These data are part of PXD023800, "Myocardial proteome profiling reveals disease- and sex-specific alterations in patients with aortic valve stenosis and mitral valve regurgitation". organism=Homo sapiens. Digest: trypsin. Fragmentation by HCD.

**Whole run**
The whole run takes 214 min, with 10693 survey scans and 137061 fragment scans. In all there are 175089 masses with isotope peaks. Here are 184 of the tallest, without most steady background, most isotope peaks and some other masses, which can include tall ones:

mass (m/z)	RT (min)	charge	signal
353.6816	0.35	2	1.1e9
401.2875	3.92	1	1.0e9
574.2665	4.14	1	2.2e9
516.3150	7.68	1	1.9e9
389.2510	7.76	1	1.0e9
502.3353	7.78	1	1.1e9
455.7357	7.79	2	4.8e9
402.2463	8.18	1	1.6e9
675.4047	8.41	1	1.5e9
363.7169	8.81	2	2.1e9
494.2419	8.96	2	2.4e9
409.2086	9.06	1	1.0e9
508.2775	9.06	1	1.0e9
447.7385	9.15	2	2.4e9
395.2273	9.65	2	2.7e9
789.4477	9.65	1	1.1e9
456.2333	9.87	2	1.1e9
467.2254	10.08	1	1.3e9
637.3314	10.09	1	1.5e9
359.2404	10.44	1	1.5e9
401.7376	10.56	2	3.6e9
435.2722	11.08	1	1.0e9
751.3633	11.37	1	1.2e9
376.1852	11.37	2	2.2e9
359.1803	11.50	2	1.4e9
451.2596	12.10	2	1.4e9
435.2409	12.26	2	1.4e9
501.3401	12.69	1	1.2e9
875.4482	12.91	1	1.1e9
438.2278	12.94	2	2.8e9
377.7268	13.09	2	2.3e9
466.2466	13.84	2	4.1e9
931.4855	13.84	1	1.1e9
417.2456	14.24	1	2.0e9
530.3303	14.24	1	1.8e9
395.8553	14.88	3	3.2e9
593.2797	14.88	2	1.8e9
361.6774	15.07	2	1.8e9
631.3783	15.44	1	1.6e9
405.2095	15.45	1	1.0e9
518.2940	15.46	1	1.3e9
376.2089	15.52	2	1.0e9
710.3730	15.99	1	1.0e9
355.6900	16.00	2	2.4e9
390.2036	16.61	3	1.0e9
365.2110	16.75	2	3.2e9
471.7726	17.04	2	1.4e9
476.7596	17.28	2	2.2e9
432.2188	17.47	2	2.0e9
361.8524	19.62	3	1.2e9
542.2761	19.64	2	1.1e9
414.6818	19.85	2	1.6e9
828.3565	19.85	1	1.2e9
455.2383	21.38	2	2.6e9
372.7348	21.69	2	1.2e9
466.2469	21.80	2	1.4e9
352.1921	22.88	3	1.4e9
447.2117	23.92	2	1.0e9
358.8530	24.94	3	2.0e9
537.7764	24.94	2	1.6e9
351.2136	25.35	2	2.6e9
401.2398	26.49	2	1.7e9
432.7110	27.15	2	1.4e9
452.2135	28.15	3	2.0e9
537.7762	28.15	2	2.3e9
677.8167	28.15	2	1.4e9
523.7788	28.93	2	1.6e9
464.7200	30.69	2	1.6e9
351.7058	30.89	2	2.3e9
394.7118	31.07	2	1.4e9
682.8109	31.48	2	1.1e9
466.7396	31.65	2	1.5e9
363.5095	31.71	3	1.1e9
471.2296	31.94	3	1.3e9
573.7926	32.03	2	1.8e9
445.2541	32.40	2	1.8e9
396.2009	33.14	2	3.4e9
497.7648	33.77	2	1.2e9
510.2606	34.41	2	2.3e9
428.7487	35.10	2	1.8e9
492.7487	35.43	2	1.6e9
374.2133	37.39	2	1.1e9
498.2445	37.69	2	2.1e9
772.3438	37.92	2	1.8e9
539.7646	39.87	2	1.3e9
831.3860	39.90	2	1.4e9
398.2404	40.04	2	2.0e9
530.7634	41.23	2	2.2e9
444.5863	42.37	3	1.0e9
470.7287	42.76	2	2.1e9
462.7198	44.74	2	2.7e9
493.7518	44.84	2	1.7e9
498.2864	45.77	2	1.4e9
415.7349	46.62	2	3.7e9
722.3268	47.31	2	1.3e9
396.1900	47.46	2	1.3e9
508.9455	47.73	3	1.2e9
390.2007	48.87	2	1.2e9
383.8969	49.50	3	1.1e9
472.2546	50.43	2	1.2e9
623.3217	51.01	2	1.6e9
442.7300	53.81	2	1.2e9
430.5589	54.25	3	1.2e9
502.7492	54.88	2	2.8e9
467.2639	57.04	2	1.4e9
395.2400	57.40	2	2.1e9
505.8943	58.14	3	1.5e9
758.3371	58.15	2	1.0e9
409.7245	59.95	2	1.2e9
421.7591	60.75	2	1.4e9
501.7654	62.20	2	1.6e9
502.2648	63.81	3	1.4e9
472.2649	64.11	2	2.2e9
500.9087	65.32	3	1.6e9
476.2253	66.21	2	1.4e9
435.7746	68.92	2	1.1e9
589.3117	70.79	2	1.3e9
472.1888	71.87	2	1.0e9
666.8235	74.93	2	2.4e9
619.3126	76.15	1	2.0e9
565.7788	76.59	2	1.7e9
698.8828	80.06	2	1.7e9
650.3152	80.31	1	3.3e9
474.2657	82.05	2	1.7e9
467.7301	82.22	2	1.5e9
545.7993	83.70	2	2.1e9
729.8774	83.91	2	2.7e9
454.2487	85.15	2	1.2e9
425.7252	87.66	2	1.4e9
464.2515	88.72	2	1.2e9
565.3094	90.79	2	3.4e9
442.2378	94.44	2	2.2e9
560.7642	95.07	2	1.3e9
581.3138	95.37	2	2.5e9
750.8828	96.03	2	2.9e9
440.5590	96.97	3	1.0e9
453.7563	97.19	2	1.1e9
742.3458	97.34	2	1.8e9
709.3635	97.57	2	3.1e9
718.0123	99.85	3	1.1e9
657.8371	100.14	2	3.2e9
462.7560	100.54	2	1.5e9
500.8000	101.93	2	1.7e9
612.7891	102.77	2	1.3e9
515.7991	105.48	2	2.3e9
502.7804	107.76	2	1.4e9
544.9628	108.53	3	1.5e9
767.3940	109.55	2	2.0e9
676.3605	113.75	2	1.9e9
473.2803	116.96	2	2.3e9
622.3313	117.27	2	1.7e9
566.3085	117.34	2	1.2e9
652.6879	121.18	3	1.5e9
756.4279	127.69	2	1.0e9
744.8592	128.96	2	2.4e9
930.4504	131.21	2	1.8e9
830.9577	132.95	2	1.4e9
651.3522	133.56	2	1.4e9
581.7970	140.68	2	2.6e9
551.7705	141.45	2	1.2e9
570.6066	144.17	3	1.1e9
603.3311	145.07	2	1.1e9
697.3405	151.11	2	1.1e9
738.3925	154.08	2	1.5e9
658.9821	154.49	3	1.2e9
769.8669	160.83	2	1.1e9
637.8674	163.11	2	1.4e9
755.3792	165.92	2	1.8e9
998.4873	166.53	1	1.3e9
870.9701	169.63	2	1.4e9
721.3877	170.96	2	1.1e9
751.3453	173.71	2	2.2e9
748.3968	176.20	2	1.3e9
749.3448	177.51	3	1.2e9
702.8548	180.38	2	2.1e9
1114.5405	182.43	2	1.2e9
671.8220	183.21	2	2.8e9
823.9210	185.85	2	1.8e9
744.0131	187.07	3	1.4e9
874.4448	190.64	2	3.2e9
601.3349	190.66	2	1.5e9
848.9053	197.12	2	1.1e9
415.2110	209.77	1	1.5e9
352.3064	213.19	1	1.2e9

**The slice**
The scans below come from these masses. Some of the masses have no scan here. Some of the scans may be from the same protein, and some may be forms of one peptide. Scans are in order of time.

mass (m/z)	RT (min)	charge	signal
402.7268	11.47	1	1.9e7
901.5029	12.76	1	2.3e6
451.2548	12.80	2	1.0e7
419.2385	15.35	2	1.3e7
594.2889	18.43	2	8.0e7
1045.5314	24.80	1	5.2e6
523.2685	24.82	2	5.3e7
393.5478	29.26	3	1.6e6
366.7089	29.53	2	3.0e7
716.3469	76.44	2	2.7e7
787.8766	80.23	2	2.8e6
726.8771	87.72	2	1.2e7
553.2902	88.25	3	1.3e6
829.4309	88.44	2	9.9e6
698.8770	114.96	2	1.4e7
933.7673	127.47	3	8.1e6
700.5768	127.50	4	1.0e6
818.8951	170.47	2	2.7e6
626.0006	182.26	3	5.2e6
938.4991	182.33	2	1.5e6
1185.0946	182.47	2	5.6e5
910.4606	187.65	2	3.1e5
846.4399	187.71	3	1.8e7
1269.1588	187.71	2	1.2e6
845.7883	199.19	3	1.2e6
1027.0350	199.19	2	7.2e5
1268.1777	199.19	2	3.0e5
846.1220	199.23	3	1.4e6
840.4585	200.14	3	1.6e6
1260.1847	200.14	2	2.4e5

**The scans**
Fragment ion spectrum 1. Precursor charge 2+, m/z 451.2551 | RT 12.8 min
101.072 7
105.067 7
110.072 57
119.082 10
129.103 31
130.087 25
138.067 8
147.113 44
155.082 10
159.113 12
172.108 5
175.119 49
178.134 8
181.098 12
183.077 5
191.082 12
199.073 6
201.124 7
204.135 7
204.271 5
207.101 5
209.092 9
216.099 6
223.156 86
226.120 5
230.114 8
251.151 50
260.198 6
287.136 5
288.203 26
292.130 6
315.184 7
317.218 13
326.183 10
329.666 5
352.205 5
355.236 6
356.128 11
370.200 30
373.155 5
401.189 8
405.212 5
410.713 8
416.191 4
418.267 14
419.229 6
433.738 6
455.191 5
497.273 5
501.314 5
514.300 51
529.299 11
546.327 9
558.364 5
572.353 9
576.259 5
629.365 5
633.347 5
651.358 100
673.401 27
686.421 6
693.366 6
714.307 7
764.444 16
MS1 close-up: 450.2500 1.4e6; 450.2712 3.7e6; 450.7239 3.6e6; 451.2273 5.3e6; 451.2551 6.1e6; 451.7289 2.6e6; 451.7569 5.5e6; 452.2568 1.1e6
Candidate: HIHPELR
ID confidence: firm
Alternative assignments: n/a
Source protein: Xin actin-binding repeat-containing protein 1 (XIRP1, Q702N8) (or a close relative)
Fragment assignments:
immonium H 110.07
y1 175.12
a2 223.16
b2 251.15
y2 288.20
y5^2 326.18
b3-18 370.20
y4-17 497.27
y4 514.30
y5-18 633.35
y5 651.36
y6 764.44

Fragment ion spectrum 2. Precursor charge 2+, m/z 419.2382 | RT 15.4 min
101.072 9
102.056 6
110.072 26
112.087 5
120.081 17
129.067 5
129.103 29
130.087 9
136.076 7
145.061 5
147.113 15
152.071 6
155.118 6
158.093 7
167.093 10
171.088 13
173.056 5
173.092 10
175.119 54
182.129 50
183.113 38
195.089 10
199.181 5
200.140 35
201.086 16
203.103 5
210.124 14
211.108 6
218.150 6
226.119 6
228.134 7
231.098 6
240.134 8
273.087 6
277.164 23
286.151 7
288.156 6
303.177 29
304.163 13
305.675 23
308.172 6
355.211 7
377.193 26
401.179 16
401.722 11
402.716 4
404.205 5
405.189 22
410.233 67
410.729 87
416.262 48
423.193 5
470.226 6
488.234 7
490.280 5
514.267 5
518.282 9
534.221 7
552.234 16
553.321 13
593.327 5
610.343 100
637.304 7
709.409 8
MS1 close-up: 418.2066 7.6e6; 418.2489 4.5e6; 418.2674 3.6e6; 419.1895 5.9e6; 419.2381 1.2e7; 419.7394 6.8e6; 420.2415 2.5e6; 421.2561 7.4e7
Candidate: QVGHLQR
ID confidence: firm
Alternative assignments: n/a
Source protein: Xin actin-binding repeat-containing protein 1 (XIRP1, Q702N8)
Fragment assignments:
a1 101.07
immonium H 110.07
immonium R-17 112.09
y1-17 158.09
internal-GH-28 167.09
y1 175.12
internal-GH 195.09
a2 200.14
b2-18 210.12
b2-17 211.11
b2 228.13
y4^2 277.16
y2-17 286.15
y2 303.18
y5^2 305.68
internal-GHL 308.17
y6^2 355.21
b4-18 404.21
b4-17 405.19
precursor-18^2 410.23
precursor-17^2 410.73
y3 416.26
y4 553.32
y5 610.34
y6 709.41

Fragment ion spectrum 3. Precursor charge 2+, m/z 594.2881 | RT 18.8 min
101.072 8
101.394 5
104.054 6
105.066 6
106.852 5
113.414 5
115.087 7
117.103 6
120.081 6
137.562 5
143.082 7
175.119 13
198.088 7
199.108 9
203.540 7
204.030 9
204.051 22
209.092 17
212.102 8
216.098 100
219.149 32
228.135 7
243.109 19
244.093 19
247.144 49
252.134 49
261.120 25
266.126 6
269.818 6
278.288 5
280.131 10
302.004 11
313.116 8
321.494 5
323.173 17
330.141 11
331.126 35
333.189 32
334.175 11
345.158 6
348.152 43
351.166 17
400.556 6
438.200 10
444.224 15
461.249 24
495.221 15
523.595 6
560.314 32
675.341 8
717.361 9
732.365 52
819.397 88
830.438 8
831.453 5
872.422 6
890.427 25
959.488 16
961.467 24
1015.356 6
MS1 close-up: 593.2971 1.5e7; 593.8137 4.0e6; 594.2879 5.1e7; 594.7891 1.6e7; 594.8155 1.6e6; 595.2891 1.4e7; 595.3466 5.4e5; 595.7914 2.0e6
Candidate: EPAASGDVQGTR
ID confidence: firm
Alternative assignments: n/a
Source protein: Xin actin-binding repeat-containing protein 1 (XIRP1, Q702N8)
Fragment assignments:
immonium Q 101.07
y1 175.12
internal-ASG-18 198.09
a2 199.11
b2-18 209.09
internal-ASG 216.10
b3-18 280.13
internal-ASGD 331.13
y3 333.19
b4-18 351.17
b5-18 438.20
y4-17 444.22
y4 461.25
b6-18 495.22
y5 560.31
y6 675.34
y7 732.37
y8 819.40
y9-18 872.42
y9 890.43
y10 961.47

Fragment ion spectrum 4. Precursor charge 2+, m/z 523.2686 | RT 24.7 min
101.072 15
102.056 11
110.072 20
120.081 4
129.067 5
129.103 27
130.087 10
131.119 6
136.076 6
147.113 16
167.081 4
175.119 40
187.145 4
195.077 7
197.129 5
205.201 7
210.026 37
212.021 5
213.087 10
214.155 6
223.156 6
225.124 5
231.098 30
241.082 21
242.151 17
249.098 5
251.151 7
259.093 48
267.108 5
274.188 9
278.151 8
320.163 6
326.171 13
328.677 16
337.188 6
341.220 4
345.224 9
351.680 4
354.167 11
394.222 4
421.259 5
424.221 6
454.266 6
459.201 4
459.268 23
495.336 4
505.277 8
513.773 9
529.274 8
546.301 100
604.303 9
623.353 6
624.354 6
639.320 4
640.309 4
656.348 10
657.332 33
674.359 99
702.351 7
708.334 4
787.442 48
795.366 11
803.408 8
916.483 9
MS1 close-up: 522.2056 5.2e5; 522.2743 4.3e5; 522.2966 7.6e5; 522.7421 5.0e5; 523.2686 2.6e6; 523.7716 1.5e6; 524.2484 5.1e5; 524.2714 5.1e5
Candidate: EEIQSNAVR
ID confidence: firm
Alternative assignments: n/a
Source protein: Xin actin-binding repeat-containing protein 1 (XIRP1, Q702N8)
Fragment assignments:
immonium Q 101.07
a1 102.06
y1 175.12
internal-IQ-28 214.16
a2 231.10
b2-18 241.08
internal-IQ 242.15
b2 259.09
y2 274.19
y6-18^2 328.68
y3 345.22
b3-18 354.17
y7^2 394.22
y4 459.27
y5-17 529.27
y5 546.30
y6-18 656.35
y6-17 657.33
y6 674.36
y7 787.44
y8 916.48

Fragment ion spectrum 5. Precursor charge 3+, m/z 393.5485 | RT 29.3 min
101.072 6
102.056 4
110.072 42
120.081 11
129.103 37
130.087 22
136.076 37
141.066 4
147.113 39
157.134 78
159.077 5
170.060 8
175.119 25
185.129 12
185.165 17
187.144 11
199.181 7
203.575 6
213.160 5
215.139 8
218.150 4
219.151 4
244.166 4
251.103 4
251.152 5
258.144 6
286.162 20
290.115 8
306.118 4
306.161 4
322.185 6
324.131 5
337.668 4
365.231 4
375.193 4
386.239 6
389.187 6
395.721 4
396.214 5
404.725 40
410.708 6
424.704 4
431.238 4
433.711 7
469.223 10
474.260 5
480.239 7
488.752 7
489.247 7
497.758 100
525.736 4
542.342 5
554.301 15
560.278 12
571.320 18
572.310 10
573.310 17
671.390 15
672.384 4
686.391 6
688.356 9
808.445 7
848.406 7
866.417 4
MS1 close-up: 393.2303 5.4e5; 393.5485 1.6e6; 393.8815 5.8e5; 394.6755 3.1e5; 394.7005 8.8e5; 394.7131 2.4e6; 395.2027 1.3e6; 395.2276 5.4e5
Candidate: AIGEHERPAAK
ID confidence: firm
Alternative assignments: n/a
Source protein: Xin actin-binding repeat-containing protein 1 (XIRP1, Q702N8)
Fragment assignments:
immonium E 102.06
immonium H 110.07
y1-18 129.10
y1-17 130.09
y1 147.11
a2 157.13
b2 185.13
y2 218.15
internal-GEH 324.13
y4 386.24
y7-18^2 395.72
y7-17^2 396.21
y7^2 404.73
y9-18^2 488.75
y9-17^2 489.25
y9^2 497.76
y5 542.34
y10^2 554.30
y6 671.39
y7 808.45

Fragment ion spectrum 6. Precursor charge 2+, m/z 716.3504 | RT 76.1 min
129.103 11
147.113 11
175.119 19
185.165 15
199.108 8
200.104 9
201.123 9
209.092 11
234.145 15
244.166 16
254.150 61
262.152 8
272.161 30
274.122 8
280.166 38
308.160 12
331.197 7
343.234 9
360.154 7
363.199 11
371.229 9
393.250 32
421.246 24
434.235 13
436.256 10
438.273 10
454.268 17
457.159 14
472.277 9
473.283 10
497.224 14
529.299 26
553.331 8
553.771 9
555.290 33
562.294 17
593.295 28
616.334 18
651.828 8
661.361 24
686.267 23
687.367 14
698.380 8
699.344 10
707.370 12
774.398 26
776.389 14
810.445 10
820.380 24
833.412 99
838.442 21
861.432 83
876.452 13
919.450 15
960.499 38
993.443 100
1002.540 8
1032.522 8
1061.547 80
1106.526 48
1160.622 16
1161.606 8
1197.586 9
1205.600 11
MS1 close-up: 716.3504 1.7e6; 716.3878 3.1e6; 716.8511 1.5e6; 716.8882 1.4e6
Candidate: EPVLC[Carbamidomethyl]GDVQATSR
ID confidence: firm
Alternative assignments: n/a
Source protein: Xin actin-binding repeat-containing protein 1 (XIRP1, Q702N8)
Fragment assignments:
y1 175.12
a2 199.11
b2-18 209.09
y2 262.15
b3-18 308.16
y3 363.20
b4-18 421.25
y4 434.24
y9^2 497.22
y10^2 553.77
y5 562.29
y12^2 651.83
y6 661.36
y7 776.39
y8 833.41
y9 993.44
y10 1106.53
y11 1205.60

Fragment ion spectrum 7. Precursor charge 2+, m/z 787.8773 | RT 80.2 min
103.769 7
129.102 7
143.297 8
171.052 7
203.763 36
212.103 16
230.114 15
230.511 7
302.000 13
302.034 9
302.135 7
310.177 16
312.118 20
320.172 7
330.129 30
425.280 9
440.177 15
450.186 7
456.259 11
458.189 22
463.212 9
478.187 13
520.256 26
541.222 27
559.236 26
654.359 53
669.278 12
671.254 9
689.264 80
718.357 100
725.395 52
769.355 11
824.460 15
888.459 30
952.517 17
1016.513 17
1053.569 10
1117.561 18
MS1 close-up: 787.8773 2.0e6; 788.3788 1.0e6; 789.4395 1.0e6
Candidate: [Acetyl]-ADTQTQVAPTPTM[Oxidation]R
ID confidence: good
Alternative assignments: n/a
Source protein: Xin actin-binding repeat-containing protein 1 (XIRP1, Q702N8)
Fragment assignments:
internal-TQ-18 212.10
internal-TQ 230.11
a3 302.14
b3-18 312.12
b3 330.13
b4-18 440.18
y4-64 456.26
b4 458.19
y4 520.26
b5-18 541.22
b5 559.24
y6-64 654.36
b6-18 669.28
y6 718.36
y7-64 725.40
y8-64 824.46
y8 888.46
y9-64 952.52
y9 1016.51
y10-64 1053.57
y10 1117.56

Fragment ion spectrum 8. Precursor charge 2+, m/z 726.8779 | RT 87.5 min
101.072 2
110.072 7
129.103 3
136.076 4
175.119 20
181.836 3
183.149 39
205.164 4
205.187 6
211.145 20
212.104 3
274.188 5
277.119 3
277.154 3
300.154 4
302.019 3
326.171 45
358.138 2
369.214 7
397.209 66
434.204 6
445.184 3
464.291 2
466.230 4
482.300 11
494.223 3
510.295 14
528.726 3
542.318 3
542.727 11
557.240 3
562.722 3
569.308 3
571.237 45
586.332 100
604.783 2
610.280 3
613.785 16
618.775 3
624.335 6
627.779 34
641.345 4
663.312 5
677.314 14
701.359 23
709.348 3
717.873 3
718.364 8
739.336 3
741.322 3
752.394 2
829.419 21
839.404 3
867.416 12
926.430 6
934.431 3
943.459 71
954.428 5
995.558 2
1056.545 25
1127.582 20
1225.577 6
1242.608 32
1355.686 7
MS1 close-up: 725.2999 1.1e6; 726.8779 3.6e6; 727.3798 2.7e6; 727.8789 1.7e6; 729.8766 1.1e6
Candidate: PLDAINQDPSQVR
ID confidence: firm
Alternative assignments: n/a
Source protein: Xin actin-binding repeat-containing protein 1 (XIRP1, Q702N8)
Fragment assignments:
immonium Q 101.07
y1 175.12
a2 183.15
b2 211.15
y2 274.19
internal-LDA 300.15
b3 326.17
internal-NQD 358.14
a4 369.21
b4 397.21
a5 482.30
b5 510.30
y5-17 569.31
y5 586.33
b6 624.34
y6 701.36
precursor-18^2 717.87
precursor-17^2 718.36
b7 752.39
y7 829.42
b8 867.42
y8-17 926.43
y8 943.46
y9 1056.55
y10 1127.58
y11-17 1225.58
y11 1242.61
y12 1355.69

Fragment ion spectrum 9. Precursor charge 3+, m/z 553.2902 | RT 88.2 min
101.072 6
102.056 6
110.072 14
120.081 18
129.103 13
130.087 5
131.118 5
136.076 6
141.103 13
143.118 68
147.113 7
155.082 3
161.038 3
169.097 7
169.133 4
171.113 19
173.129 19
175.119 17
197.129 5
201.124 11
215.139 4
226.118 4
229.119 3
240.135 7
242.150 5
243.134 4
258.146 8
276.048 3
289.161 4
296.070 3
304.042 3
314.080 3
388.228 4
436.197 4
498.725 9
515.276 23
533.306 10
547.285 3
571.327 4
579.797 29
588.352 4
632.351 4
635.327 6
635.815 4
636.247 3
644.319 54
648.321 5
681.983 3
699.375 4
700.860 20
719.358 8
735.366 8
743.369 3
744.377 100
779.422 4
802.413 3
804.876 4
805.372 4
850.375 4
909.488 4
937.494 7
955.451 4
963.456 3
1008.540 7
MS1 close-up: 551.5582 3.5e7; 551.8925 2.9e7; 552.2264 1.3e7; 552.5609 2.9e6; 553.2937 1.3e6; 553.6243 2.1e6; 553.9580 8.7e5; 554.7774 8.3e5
Candidate: GISLEEGARPDVSATR
ID confidence: firm
Alternative assignments: n/a
Source protein: Xin actin-binding repeat-containing protein 1 (XIRP1, Q702N8)
Fragment assignments:
immonium E 102.06
a2 143.12
b2 171.11
internal-IS-28 173.13
y1 175.12
internal-IS 201.12
internal-LE-28 215.14
b3-18 240.14
internal-LE 243.13
b3 258.15
y10^2 515.28
y5 533.31
precursor-18^3 547.29
y11^2 579.80
y12^2 644.32
y13^2 700.86
y14-18^2 735.37
y14^2 744.38

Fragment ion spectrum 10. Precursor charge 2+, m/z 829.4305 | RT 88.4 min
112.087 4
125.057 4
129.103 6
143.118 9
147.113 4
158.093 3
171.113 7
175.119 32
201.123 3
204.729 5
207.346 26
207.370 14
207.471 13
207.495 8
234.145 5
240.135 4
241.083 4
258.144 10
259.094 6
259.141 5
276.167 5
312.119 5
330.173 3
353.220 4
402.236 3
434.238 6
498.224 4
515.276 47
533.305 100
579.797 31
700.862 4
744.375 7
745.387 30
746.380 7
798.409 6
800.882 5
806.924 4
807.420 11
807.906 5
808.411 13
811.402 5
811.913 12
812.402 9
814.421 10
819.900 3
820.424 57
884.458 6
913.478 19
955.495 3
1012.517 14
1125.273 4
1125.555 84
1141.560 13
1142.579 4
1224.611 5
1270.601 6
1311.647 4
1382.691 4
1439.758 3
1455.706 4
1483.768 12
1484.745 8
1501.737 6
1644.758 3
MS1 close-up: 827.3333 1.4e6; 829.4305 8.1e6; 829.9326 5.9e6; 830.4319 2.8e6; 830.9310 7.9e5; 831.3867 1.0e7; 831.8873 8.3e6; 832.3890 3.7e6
The same neutral mass as scan 9, at another charge and at about the same time. Recurring here: scan 9's b2, b3, y1, y5, y10^2, y11^2, y13^2 and y14^2.
Candidate: GISLEEGARPDVSATR
ID confidence: firm
Alternative assignments: n/a
Source protein: Xin actin-binding repeat-containing protein 1 (XIRP1, Q702N8)
Fragment assignments:
immonium R-17 112.09
a2 143.12
y1-17 158.09
b2 171.11
y1 175.12
internal-IS 201.12
b3-18 240.14
internal-EE-18 241.08
b3 258.14
internal-EE 259.09
y2-17 259.14
y2 276.17
b4-18 353.22
y4 434.24
y10^2 515.28
y5 533.31
y11^2 579.80
y13^2 700.86
y14^2 744.38
y7 745.39
precursor-18^2 820.42
y8-17 884.46
b9 913.48
y9-17 955.50
y10-17 1012.52
b11 1125.56
y11-17 1141.56
y12-17 1270.60
b13 1311.65
b14 1382.69

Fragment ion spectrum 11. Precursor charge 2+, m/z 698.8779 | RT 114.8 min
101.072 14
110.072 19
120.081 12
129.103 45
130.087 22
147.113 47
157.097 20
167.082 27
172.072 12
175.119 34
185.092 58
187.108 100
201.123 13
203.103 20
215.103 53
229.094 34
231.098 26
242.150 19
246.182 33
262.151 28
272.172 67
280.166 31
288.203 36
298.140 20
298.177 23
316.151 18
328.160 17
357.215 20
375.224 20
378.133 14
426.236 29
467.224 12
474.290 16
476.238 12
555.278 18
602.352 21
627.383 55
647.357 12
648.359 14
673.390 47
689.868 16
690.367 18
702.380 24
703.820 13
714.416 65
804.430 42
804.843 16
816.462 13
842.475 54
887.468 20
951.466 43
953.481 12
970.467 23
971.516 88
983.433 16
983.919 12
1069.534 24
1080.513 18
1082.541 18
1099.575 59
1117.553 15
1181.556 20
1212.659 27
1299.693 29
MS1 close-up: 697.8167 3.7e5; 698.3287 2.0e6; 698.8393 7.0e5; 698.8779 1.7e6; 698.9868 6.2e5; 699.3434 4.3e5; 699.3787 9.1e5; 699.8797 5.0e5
Candidate: PSLQEQSPLELR
ID confidence: firm
Alternative assignments: n/a
Source protein: Xin actin-binding repeat-containing protein 1 (XIRP1, Q702N8)
Fragment assignments:
immonium Q 101.07
a2 157.10
b2-18 167.08
y1 175.12
b2 185.09
b3-18 280.17
y2 288.20
b3 298.18
b4 426.24
b5 555.28
y5 627.38
precursor-18^2 689.87
precursor-17^2 690.37
y6 714.42
y7 842.48
y8 971.52
y9-17 1082.54
y9 1099.58
y10 1212.66
y11 1299.69

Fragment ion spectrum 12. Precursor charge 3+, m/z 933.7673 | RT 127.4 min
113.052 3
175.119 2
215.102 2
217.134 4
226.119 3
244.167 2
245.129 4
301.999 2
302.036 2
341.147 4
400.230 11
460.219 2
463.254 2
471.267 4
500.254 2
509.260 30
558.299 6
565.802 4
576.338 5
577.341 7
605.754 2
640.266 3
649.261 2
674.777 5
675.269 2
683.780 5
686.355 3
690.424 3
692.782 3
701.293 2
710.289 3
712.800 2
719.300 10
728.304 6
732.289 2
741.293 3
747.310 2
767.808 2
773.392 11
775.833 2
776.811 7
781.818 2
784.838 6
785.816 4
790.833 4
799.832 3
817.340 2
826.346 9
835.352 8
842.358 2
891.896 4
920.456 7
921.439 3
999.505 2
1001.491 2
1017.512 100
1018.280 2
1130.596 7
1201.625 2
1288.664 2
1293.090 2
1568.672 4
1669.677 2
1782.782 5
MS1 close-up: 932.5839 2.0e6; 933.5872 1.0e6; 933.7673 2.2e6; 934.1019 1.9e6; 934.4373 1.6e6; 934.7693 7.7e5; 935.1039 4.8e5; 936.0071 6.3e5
Candidate: VDPQDGEGHLSSDSSSALPFSQSAPQR
ID confidence: firm
Alternative assignments: n/a
Source protein: Xin actin-binding repeat-containing protein 1 (XIRP1, Q702N8)
Fragment assignments:
y1 175.12
b2 215.10
internal-PF-28 217.13
internal-PQ 226.12
internal-PF 245.13
internal-DPQ 341.15
y3 400.23
internal-PFSQ 460.22
y4 471.27
y9-18^2 500.25
y9^2 509.26
y5 558.30
y10^2 565.80
y6 686.36
b14^2 712.80
b7 741.29
b15-18^2 747.31
y7 773.39
b16-18^2 790.83
b16^2 799.83
b17-18^2 826.35
b17^2 835.35
b18^2 891.90
y8 920.46
y9-18 999.51
y19^2 1001.49
y9 1017.51
y10 1130.60
y11 1201.63
y12 1288.66
y25^2 1293.09
b17 1669.68
b18 1782.78

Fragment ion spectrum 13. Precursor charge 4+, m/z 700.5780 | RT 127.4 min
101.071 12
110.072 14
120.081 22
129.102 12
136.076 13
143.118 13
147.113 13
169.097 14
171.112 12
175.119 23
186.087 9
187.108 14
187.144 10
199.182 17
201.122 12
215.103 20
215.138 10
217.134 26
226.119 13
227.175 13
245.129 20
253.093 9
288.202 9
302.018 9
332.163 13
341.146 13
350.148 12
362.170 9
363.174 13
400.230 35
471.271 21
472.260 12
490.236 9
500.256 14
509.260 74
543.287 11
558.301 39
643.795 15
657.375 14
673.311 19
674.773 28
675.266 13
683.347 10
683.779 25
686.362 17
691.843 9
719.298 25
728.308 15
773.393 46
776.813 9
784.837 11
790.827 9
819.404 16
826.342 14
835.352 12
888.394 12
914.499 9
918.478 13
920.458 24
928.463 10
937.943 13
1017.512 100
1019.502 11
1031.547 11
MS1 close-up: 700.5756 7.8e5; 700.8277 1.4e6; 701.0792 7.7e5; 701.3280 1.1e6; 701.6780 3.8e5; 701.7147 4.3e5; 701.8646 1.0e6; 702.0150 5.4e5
Same neutral mass as scan 12, at another charge and at about the same time. Recurring here: scan 12's y3, y4, y5, y6, y7, y8, y9 and y9^2.
Candidate: VDPQDGEGHLSSDSSSALPFSQSAPQR
ID confidence: good
Alternative assignments: n/a
Source protein: Xin actin-binding repeat-containing protein 1 (XIRP1, Q702N8)
Fragment assignments:
immonium Q 101.07
immonium H 110.07
immonium F 120.08
internal-AP 169.10
y1 175.12
a2 187.11
internal-LS 201.12
b2 215.10
internal-PF-28 217.13
internal-PQ 226.12
internal-PF 245.13
internal-PFS 332.16
internal-DPQ 341.15
y3 400.23
y4 471.27
y9-18^2 500.26
y9^2 509.26
y5 558.30
y6 686.36
y7 773.39
b16-18^2 790.83
b17-18^2 826.34
b17^2 835.35
y8 920.46
y9 1017.51

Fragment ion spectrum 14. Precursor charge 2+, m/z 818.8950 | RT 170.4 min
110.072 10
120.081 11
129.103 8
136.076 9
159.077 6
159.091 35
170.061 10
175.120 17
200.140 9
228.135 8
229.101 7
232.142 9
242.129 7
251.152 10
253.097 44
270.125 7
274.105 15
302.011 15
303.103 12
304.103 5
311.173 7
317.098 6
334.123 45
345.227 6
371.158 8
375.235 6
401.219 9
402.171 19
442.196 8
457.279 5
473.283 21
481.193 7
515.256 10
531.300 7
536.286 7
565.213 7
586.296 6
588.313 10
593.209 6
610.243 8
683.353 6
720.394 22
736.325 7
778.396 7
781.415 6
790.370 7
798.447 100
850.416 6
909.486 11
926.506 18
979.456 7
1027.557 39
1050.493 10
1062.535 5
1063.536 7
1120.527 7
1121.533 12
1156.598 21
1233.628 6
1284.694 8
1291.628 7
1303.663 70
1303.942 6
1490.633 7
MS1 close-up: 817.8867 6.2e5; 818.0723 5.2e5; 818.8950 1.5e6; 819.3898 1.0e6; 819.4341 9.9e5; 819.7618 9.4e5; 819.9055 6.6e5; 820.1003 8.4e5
Candidate: WM[Oxidation]FETQPLDQLGR
ID confidence: firm
Alternative assignments: n/a
Source protein: Xin actin-binding repeat-containing protein 1 (XIRP1, Q702N8)
Fragment assignments:
immonium F 120.08
immonium W 159.09
y1 175.12
y2 232.14
b2-64 270.13
b2 334.12
y3 345.23
y4 473.28
b3 481.19
y5 588.31
b4 610.24
y7-17 781.42
y7 798.45
y8-17 909.49
y8 926.51
y9 1027.56
y10 1156.60
y11 1303.66

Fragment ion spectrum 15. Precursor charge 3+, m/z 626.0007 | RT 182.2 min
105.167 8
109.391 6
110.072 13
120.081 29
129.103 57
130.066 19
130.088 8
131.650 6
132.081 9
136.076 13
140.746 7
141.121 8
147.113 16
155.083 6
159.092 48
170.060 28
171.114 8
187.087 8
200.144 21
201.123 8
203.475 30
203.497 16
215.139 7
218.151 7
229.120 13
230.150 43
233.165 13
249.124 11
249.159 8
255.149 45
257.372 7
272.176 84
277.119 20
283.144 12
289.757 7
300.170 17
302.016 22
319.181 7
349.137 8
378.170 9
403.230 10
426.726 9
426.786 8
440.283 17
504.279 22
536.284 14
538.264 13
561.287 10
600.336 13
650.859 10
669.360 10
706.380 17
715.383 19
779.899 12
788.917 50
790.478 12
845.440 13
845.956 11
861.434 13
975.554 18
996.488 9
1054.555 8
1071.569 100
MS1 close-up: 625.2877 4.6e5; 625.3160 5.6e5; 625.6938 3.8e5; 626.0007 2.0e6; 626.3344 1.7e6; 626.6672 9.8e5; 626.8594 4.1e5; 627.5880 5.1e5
Candidate: WLFETKPLDELTGQAK
ID confidence: firm
Alternative assignments: n/a
Source protein: Xin actin-binding repeat-containing protein 1 (XIRP1, Q702N8)
Fragment assignments:
immonium F 120.08
y1-18 129.10
y1-17 130.09
y1 147.11
immonium W 159.09
y2-17 201.12
internal-LT 215.14
y2 218.15
internal-LD 229.12
internal-TK 230.15
internal-FE-28 249.12
a2 272.18
internal-FE 277.12
b2 300.17
y4 403.23
y5 504.28
y10^2 536.28
y11^2 600.34
y12^2 650.86
y13-18^2 706.38
y13^2 715.38
y14-18^2 779.90
y14^2 788.92
y8 861.43
y10-17 1054.56
y10 1071.57

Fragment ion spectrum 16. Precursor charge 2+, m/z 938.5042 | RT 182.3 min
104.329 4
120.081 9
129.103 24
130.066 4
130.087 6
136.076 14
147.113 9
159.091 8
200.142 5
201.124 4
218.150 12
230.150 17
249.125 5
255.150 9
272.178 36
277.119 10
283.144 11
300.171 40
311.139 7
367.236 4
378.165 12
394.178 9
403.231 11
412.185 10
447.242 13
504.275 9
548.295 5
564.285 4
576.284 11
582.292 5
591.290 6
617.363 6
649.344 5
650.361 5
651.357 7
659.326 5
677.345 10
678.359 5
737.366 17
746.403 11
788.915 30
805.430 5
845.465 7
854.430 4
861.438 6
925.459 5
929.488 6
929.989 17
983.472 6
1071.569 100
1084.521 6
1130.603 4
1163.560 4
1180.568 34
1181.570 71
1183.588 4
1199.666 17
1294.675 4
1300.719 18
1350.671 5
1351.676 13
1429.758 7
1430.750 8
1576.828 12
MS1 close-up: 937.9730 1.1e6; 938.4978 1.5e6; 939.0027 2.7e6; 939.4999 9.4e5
The same neutral mass as scan 15, at another charge and at about the same time. The peaks in common include scan 15's b2, y1, y2, y4, y5, y8, y10 and y14^2.
Candidate: WLFETKPLDELTGQAK
ID confidence: good
Alternative assignments: n/a
Source protein: Xin actin-binding repeat-containing protein 1 (XIRP1, Q702N8)
Fragment assignments:
immonium F 120.08
y1-18 129.10
y1-17 130.09
y1 147.11
immonium W 159.09
y2-17 201.12
y2 218.15
internal-TK 230.15
internal-FE-28 249.13
a2 272.18
internal-FE 277.12
b2 300.17
internal-FET 378.17
y4 403.23
b3 447.24
y5 504.28
b4 576.28
y6 617.36
b5-18 659.33
b11-17^2 678.36
y7 746.40
y14^2 788.92
b6 805.43
y15^2 845.47
y8 861.44
precursor-18^2 929.49
precursor-17^2 929.99
y10 1071.57
b9 1130.60
y11 1199.67
y12 1300.72
y13 1429.76
y13 M+1 1430.75
y14 1576.83

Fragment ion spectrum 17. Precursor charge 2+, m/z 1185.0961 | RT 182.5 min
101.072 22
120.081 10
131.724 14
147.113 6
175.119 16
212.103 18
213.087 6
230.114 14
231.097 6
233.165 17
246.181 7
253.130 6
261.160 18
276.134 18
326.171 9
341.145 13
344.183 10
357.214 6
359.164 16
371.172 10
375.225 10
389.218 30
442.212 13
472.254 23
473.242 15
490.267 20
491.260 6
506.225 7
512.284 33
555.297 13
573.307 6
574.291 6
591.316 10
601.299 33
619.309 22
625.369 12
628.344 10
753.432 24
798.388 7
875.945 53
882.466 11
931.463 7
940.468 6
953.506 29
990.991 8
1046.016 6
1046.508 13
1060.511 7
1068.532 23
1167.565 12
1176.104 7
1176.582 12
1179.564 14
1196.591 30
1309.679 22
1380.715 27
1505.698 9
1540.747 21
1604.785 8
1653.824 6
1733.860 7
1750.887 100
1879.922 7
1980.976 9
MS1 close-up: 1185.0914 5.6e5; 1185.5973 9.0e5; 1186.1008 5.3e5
Candidate: LFQTEPLC[Carbamidomethyl]AIQDAEGAIHEVK
ID confidence: firm
Alternative assignments: n/a
Source protein: Xin actin-binding repeat-containing protein 1 (XIRP1, Q702N8)
Fragment assignments:
immonium Q 101.07
immonium F 120.08
y1 147.11
internal-QT-18 212.10
internal-TE-18 213.09
internal-QT 230.11
internal-TE 231.10
a2 233.17
y2 246.18
b2 261.16
internal-FQ 276.13
y3-18 357.21
y3 375.23
b3 389.22
internal-PLC[Carbamidomethyl]A 442.21
b4-18 472.25
b4-17 473.24
b4 490.27
internal-FQTE 506.23
y4 512.28
internal-PLC[Carbamidomethyl]AI 555.30
a5 591.32
b5-18 601.30
b5 619.31
y5 625.37
y7 753.43
y16^2 875.95
y8 882.47
y17-18^2 931.46
y17^2 940.47
y9 953.51
y18^2 990.99
y19-18^2 1046.02
y19-17^2 1046.51
b9 1060.51
y10 1068.53
precursor-17^2 1176.58
y11-17 1179.56
y11 1196.59
y12 1309.68
y13 1380.72
y14 1540.75
y15 1653.82
y16-17 1733.86
y16 1750.89
y17 1879.92
y18 1980.98

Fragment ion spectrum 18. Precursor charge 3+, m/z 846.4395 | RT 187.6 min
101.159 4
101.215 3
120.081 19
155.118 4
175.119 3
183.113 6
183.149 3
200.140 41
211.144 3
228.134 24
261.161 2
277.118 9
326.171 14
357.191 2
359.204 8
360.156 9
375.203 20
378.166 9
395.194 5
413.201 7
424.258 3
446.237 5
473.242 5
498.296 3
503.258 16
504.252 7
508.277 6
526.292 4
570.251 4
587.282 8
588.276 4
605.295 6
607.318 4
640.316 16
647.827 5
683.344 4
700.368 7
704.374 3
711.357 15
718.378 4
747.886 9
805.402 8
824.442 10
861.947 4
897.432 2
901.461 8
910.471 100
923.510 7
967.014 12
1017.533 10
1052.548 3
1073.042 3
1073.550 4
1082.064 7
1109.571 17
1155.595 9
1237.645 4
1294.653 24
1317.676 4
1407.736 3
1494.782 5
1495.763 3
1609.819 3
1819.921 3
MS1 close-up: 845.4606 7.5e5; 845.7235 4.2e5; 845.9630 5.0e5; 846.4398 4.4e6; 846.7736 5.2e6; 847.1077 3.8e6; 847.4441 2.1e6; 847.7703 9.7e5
Candidate: NLFETLPLDSIGQGEVLAHGSPSR
ID confidence: firm
Alternative assignments: n/a
Source protein: Xin actin-binding repeat-containing protein 1 (XIRP1, Q702N8)
Fragment assignments:
immonium F 120.08
y1 175.12
internal-LP-28 183.15
a2 200.14
internal-LP 211.14
b2 228.13
internal-LF 261.16
internal-FE 277.12
internal-PLD 326.17
b3-18 357.19
y3 359.20
internal-FET-18 360.16
b3 375.20
internal-FET 378.17
internal-PLDS 413.20
y4 446.24
y5 503.26
b4 504.25
internal-PLDSI 526.29
b5-18 587.28
b5-17 588.28
b5 605.30
y6 640.32
y13^2 647.83
b6-18 700.37
y14^2 704.37
y7 711.36
b6 718.38
y15^2 747.89
y16^2 805.40
y8 824.44
y17^2 861.95
y18-18^2 901.46
y18^2 910.47
y9 923.51
y19^2 967.01
y20^2 1017.53
y10 1052.55
y21-18^2 1073.04
y21-17^2 1073.55
y21^2 1082.06
y11 1109.57
y22^2 1155.60
y12 1237.65
y13 1294.65
y14 1407.74
y15 1494.78
y16 1609.82
y18 1819.92

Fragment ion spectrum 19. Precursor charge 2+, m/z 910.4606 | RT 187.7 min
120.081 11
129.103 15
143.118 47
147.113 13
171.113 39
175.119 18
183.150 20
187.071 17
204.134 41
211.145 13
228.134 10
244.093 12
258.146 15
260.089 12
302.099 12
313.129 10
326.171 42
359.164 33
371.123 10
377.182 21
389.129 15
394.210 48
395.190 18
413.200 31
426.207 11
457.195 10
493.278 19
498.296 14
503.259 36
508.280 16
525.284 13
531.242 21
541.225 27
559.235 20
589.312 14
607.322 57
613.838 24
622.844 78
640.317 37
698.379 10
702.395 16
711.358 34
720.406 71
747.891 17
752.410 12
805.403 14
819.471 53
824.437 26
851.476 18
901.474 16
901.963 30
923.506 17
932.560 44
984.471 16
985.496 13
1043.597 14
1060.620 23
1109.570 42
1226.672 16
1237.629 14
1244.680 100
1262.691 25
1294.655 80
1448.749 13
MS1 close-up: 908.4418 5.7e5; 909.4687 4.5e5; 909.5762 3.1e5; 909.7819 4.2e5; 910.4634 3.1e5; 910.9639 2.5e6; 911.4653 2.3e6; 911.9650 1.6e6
Relative to scan 18, the neutral mass is about 717.39 Da lighter. Shared peaks include scan 18's y5, y6, y8, y9, y12, y13, y15^2 and y16^2.
Candidate: PLDSIGQGEVLAHGSPSR
ID confidence: good
Alternative assignments: n/a
Source protein: Xin actin-binding repeat-containing protein 1 (XIRP1, Q702N8)
Fragment assignments:
y1 175.12
a2 183.15
b2 211.15
internal-SIG 258.15
b3 326.17
b4-18 395.19
b4 413.20
y5 503.26
b5-18 508.28
y6 640.32
b7 711.36
y15^2 747.89
y16^2 805.40
y8 824.44
precursor-18^2 901.47
precursor-17^2 901.96
y9 923.51
b11 1109.57
y12 1237.63
y13 1294.66

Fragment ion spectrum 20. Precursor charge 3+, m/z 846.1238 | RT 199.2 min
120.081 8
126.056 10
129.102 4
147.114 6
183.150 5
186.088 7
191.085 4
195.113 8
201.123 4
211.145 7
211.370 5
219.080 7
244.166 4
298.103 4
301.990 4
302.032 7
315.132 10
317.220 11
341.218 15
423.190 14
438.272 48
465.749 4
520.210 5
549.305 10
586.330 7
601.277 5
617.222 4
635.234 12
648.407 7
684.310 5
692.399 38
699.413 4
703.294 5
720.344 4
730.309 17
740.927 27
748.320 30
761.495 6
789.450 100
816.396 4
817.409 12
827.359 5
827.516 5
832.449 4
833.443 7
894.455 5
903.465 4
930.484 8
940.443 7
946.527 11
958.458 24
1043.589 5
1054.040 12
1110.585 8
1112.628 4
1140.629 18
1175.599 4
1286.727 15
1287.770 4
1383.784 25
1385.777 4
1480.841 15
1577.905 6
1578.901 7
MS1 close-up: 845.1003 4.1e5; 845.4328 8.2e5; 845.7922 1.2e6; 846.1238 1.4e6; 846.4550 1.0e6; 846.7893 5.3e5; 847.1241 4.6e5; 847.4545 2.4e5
Candidate: M[Oxidation]ATAEDLPLPPPPALEDLPLPPPK with an M+1 precursor
ID confidence: firm
Alternative assignments: n/a
Source protein: Xin actin-binding repeat-containing protein 1 (XIRP1, Q702N8)
Fragment assignments:
y1-18 129.10
y1 147.11
internal-LP-28 183.15
a2 191.09
internal-PP 195.11
internal-LP 211.15
b2 219.08
y2 244.17
y3 341.22
y4 438.27
b5 520.21
b6-18 617.22
b6 635.23
y6 648.41
y13^2 692.40
b7-18 730.31
y14^2 740.93
b7 748.32
y7 761.50
y15^2 789.45
b8-18 827.36
b9-64 894.46
b9-18 940.44
b9 958.46
y12 1286.73
y13 1383.78
y14 1480.84
y15 1577.91
y15 M+1 1578.90

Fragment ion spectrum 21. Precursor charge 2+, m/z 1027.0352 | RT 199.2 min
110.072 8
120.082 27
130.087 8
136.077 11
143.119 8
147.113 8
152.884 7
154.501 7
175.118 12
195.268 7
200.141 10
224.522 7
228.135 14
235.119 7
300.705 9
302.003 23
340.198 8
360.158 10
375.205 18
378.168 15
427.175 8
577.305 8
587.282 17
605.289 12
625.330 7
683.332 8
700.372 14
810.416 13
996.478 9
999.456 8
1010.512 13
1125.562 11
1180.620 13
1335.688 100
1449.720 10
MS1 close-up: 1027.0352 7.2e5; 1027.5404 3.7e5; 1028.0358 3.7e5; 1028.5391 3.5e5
Relative to scan 18, this peptide measures about 484.24 Da lighter. The peaks in common include scan 18's b2, b3 and b5. Moved by the same mass: that scan's y8 to 340.20 (y3 here), y11 to 625.33 (y6 here), y13 to 810.42 (y8 here), y16 to 1125.56 (y11 here), y18 to 1335.69 (y13 here).
Candidate: NLFETLPLDSIGQGEVLAH
ID confidence: firm
Alternative assignments: n/a
Source protein: Xin actin-binding repeat-containing protein 1 (XIRP1, Q702N8)
Fragment assignments:
immonium H 110.07
immonium F 120.08
a2 200.14
b2 228.14
y3 340.20
internal-FET-18 360.16
b3 375.21
internal-FET 378.17
b5-18 587.28
b5 605.29
y6 625.33
b6-18 700.37
y8 810.42
y10 1010.51
y11 1125.56
y13 1335.69

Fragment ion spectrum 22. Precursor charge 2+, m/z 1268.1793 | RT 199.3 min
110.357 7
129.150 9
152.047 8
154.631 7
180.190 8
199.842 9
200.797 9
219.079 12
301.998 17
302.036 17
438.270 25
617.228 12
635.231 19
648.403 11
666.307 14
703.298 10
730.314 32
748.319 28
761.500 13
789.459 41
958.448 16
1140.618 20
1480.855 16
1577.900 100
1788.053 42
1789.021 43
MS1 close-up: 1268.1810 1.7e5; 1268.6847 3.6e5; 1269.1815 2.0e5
Candidate: M[Oxidation]ATAEDLPLPPPPALEDLPLPPPK
ID confidence: good
Alternative assignments: n/a
Source protein: Xin actin-binding repeat-containing protein 1 (XIRP1, Q702N8)
Fragment assignments:
b2 219.08
y4 438.27
b6-18 617.23
b6 635.23
y6 648.40
b7-18 730.31
b7 748.32
y7 761.50
y15^2 789.46
b9 958.45
y14 1480.86
y15 1577.90
y17 1788.05

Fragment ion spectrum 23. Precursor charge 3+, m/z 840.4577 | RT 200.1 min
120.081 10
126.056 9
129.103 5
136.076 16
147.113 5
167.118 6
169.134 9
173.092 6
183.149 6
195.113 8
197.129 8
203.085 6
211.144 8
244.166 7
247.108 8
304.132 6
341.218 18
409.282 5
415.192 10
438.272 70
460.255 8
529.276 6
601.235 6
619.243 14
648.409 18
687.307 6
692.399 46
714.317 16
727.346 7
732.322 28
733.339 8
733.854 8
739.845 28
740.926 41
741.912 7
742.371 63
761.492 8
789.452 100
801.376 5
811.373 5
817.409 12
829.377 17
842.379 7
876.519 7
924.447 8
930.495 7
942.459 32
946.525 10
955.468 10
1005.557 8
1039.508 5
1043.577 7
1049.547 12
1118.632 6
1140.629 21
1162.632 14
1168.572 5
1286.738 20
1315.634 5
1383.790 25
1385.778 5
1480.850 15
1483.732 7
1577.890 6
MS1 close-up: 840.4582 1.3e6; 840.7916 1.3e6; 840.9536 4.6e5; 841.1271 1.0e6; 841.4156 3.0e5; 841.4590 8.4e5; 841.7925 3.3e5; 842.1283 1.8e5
Relative to scan 22, the neutral mass is about 15.99 Da lighter. The peaks in common include scan 22's y4, y6, y7, y14, y15 and y15^2. Moved by the same mass: scan 22's b2 to 203.09, b6 to 619.24, b7 to 732.32, b9 to 942.46.
Candidate: MATAEDLPLPPPPALEDLPLPPPK
ID confidence: firm
Alternative assignments: n/a
Source protein: Xin actin-binding repeat-containing protein 1 (XIRP1, Q702N8)
Fragment assignments:
y1-18 129.10
y1 147.11
internal-PP-28 167.12
internal-AT 173.09
internal-LP-28 183.15
internal-PP 195.11
b2 203.09
internal-LP 211.14
y2 244.17
b3 304.13
y3 341.22
y4 438.27
internal-PPPPA 460.26
b6-18 601.24
b6 619.24
y6 648.41
y13^2 692.40
b7-18 714.32
b7 732.32
y14^2 740.93
y7 761.49
y15^2 789.45
a8 801.38
b8-18 811.37
b8 829.38
y8 876.52
b9-18 924.45
b9 942.46
y9 1005.56
b10 1039.51
y12 1286.74
y13 1383.79
y14 1480.85
y15 1577.89

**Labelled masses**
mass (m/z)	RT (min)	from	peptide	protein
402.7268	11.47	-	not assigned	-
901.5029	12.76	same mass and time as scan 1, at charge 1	HIHPELR	XIRP1 (or a close relative)
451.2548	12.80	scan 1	HIHPELR	XIRP1 (or a close relative)
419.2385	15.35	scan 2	QVGHLQR	XIRP1
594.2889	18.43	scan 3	EPAASGDVQGTR	XIRP1
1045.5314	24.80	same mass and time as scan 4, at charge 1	EEIQSNAVR	XIRP1
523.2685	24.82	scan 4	EEIQSNAVR	XIRP1
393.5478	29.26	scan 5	AIGEHERPAAK	XIRP1
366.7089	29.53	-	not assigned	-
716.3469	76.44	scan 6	EPVLC[Carbamidomethyl]GDVQATSR	XIRP1
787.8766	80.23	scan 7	[Acetyl]-ADTQTQVAPTPTM[Oxidation]R	XIRP1
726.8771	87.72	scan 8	PLDAINQDPSQVR	XIRP1
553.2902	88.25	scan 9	GISLEEGARPDVSATR	XIRP1
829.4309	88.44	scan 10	GISLEEGARPDVSATR	XIRP1
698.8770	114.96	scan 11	PSLQEQSPLELR	XIRP1
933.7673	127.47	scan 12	VDPQDGEGHLSSDSSSALPFSQSAPQR	XIRP1
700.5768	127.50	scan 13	VDPQDGEGHLSSDSSSALPFSQSAPQR	XIRP1
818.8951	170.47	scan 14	WM[Oxidation]FETQPLDQLGR	XIRP1
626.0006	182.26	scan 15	WLFETKPLDELTGQAK	XIRP1
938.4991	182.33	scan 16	WLFETKPLDELTGQAK	XIRP1
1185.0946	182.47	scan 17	LFQTEPLC[Carbamidomethyl]AIQDAEGAIHEVK	XIRP1
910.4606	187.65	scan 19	PLDSIGQGEVLAHGSPSR	XIRP1
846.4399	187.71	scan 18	NLFETLPLDSIGQGEVLAHGSPSR	XIRP1
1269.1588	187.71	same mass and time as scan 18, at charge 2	NLFETLPLDSIGQGEVLAHGSPSR	XIRP1
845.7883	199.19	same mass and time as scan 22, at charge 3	M[Oxidation]ATAEDLPLPPPPALEDLPLPPPK	XIRP1
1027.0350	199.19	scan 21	NLFETLPLDSIGQGEVLAH	XIRP1
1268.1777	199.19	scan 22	M[Oxidation]ATAEDLPLPPPPALEDLPLPPPK	XIRP1
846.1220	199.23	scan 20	M[Oxidation]ATAEDLPLPPPPALEDLPLPPPK with an M+1 precursor	XIRP1
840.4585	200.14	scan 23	MATAEDLPLPPPPALEDLPLPPPK	XIRP1
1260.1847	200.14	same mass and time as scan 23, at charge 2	MATAEDLPLPPPPALEDLPLPPPK	XIRP1

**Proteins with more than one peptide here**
- Scans 1, 2, 3, 4, 5, 6, 7, 8, 9, 10, 11, 12, 13, 14, 15, 16, 17, 18, 19, 20, 21, 22 and 23: 18 peptides of Xin actin-binding repeat-containing protein 1 (XIRP1, Q702N8). These scans cover residues 2-39, 60-66, 105-128, 158-173, 181-192, 207-218, 234-254, 259-267, 277-289, 293-308, 398-431, 443-466 and 514-526 of its 1843 residues. 1 of the peptides could also come from a close relative.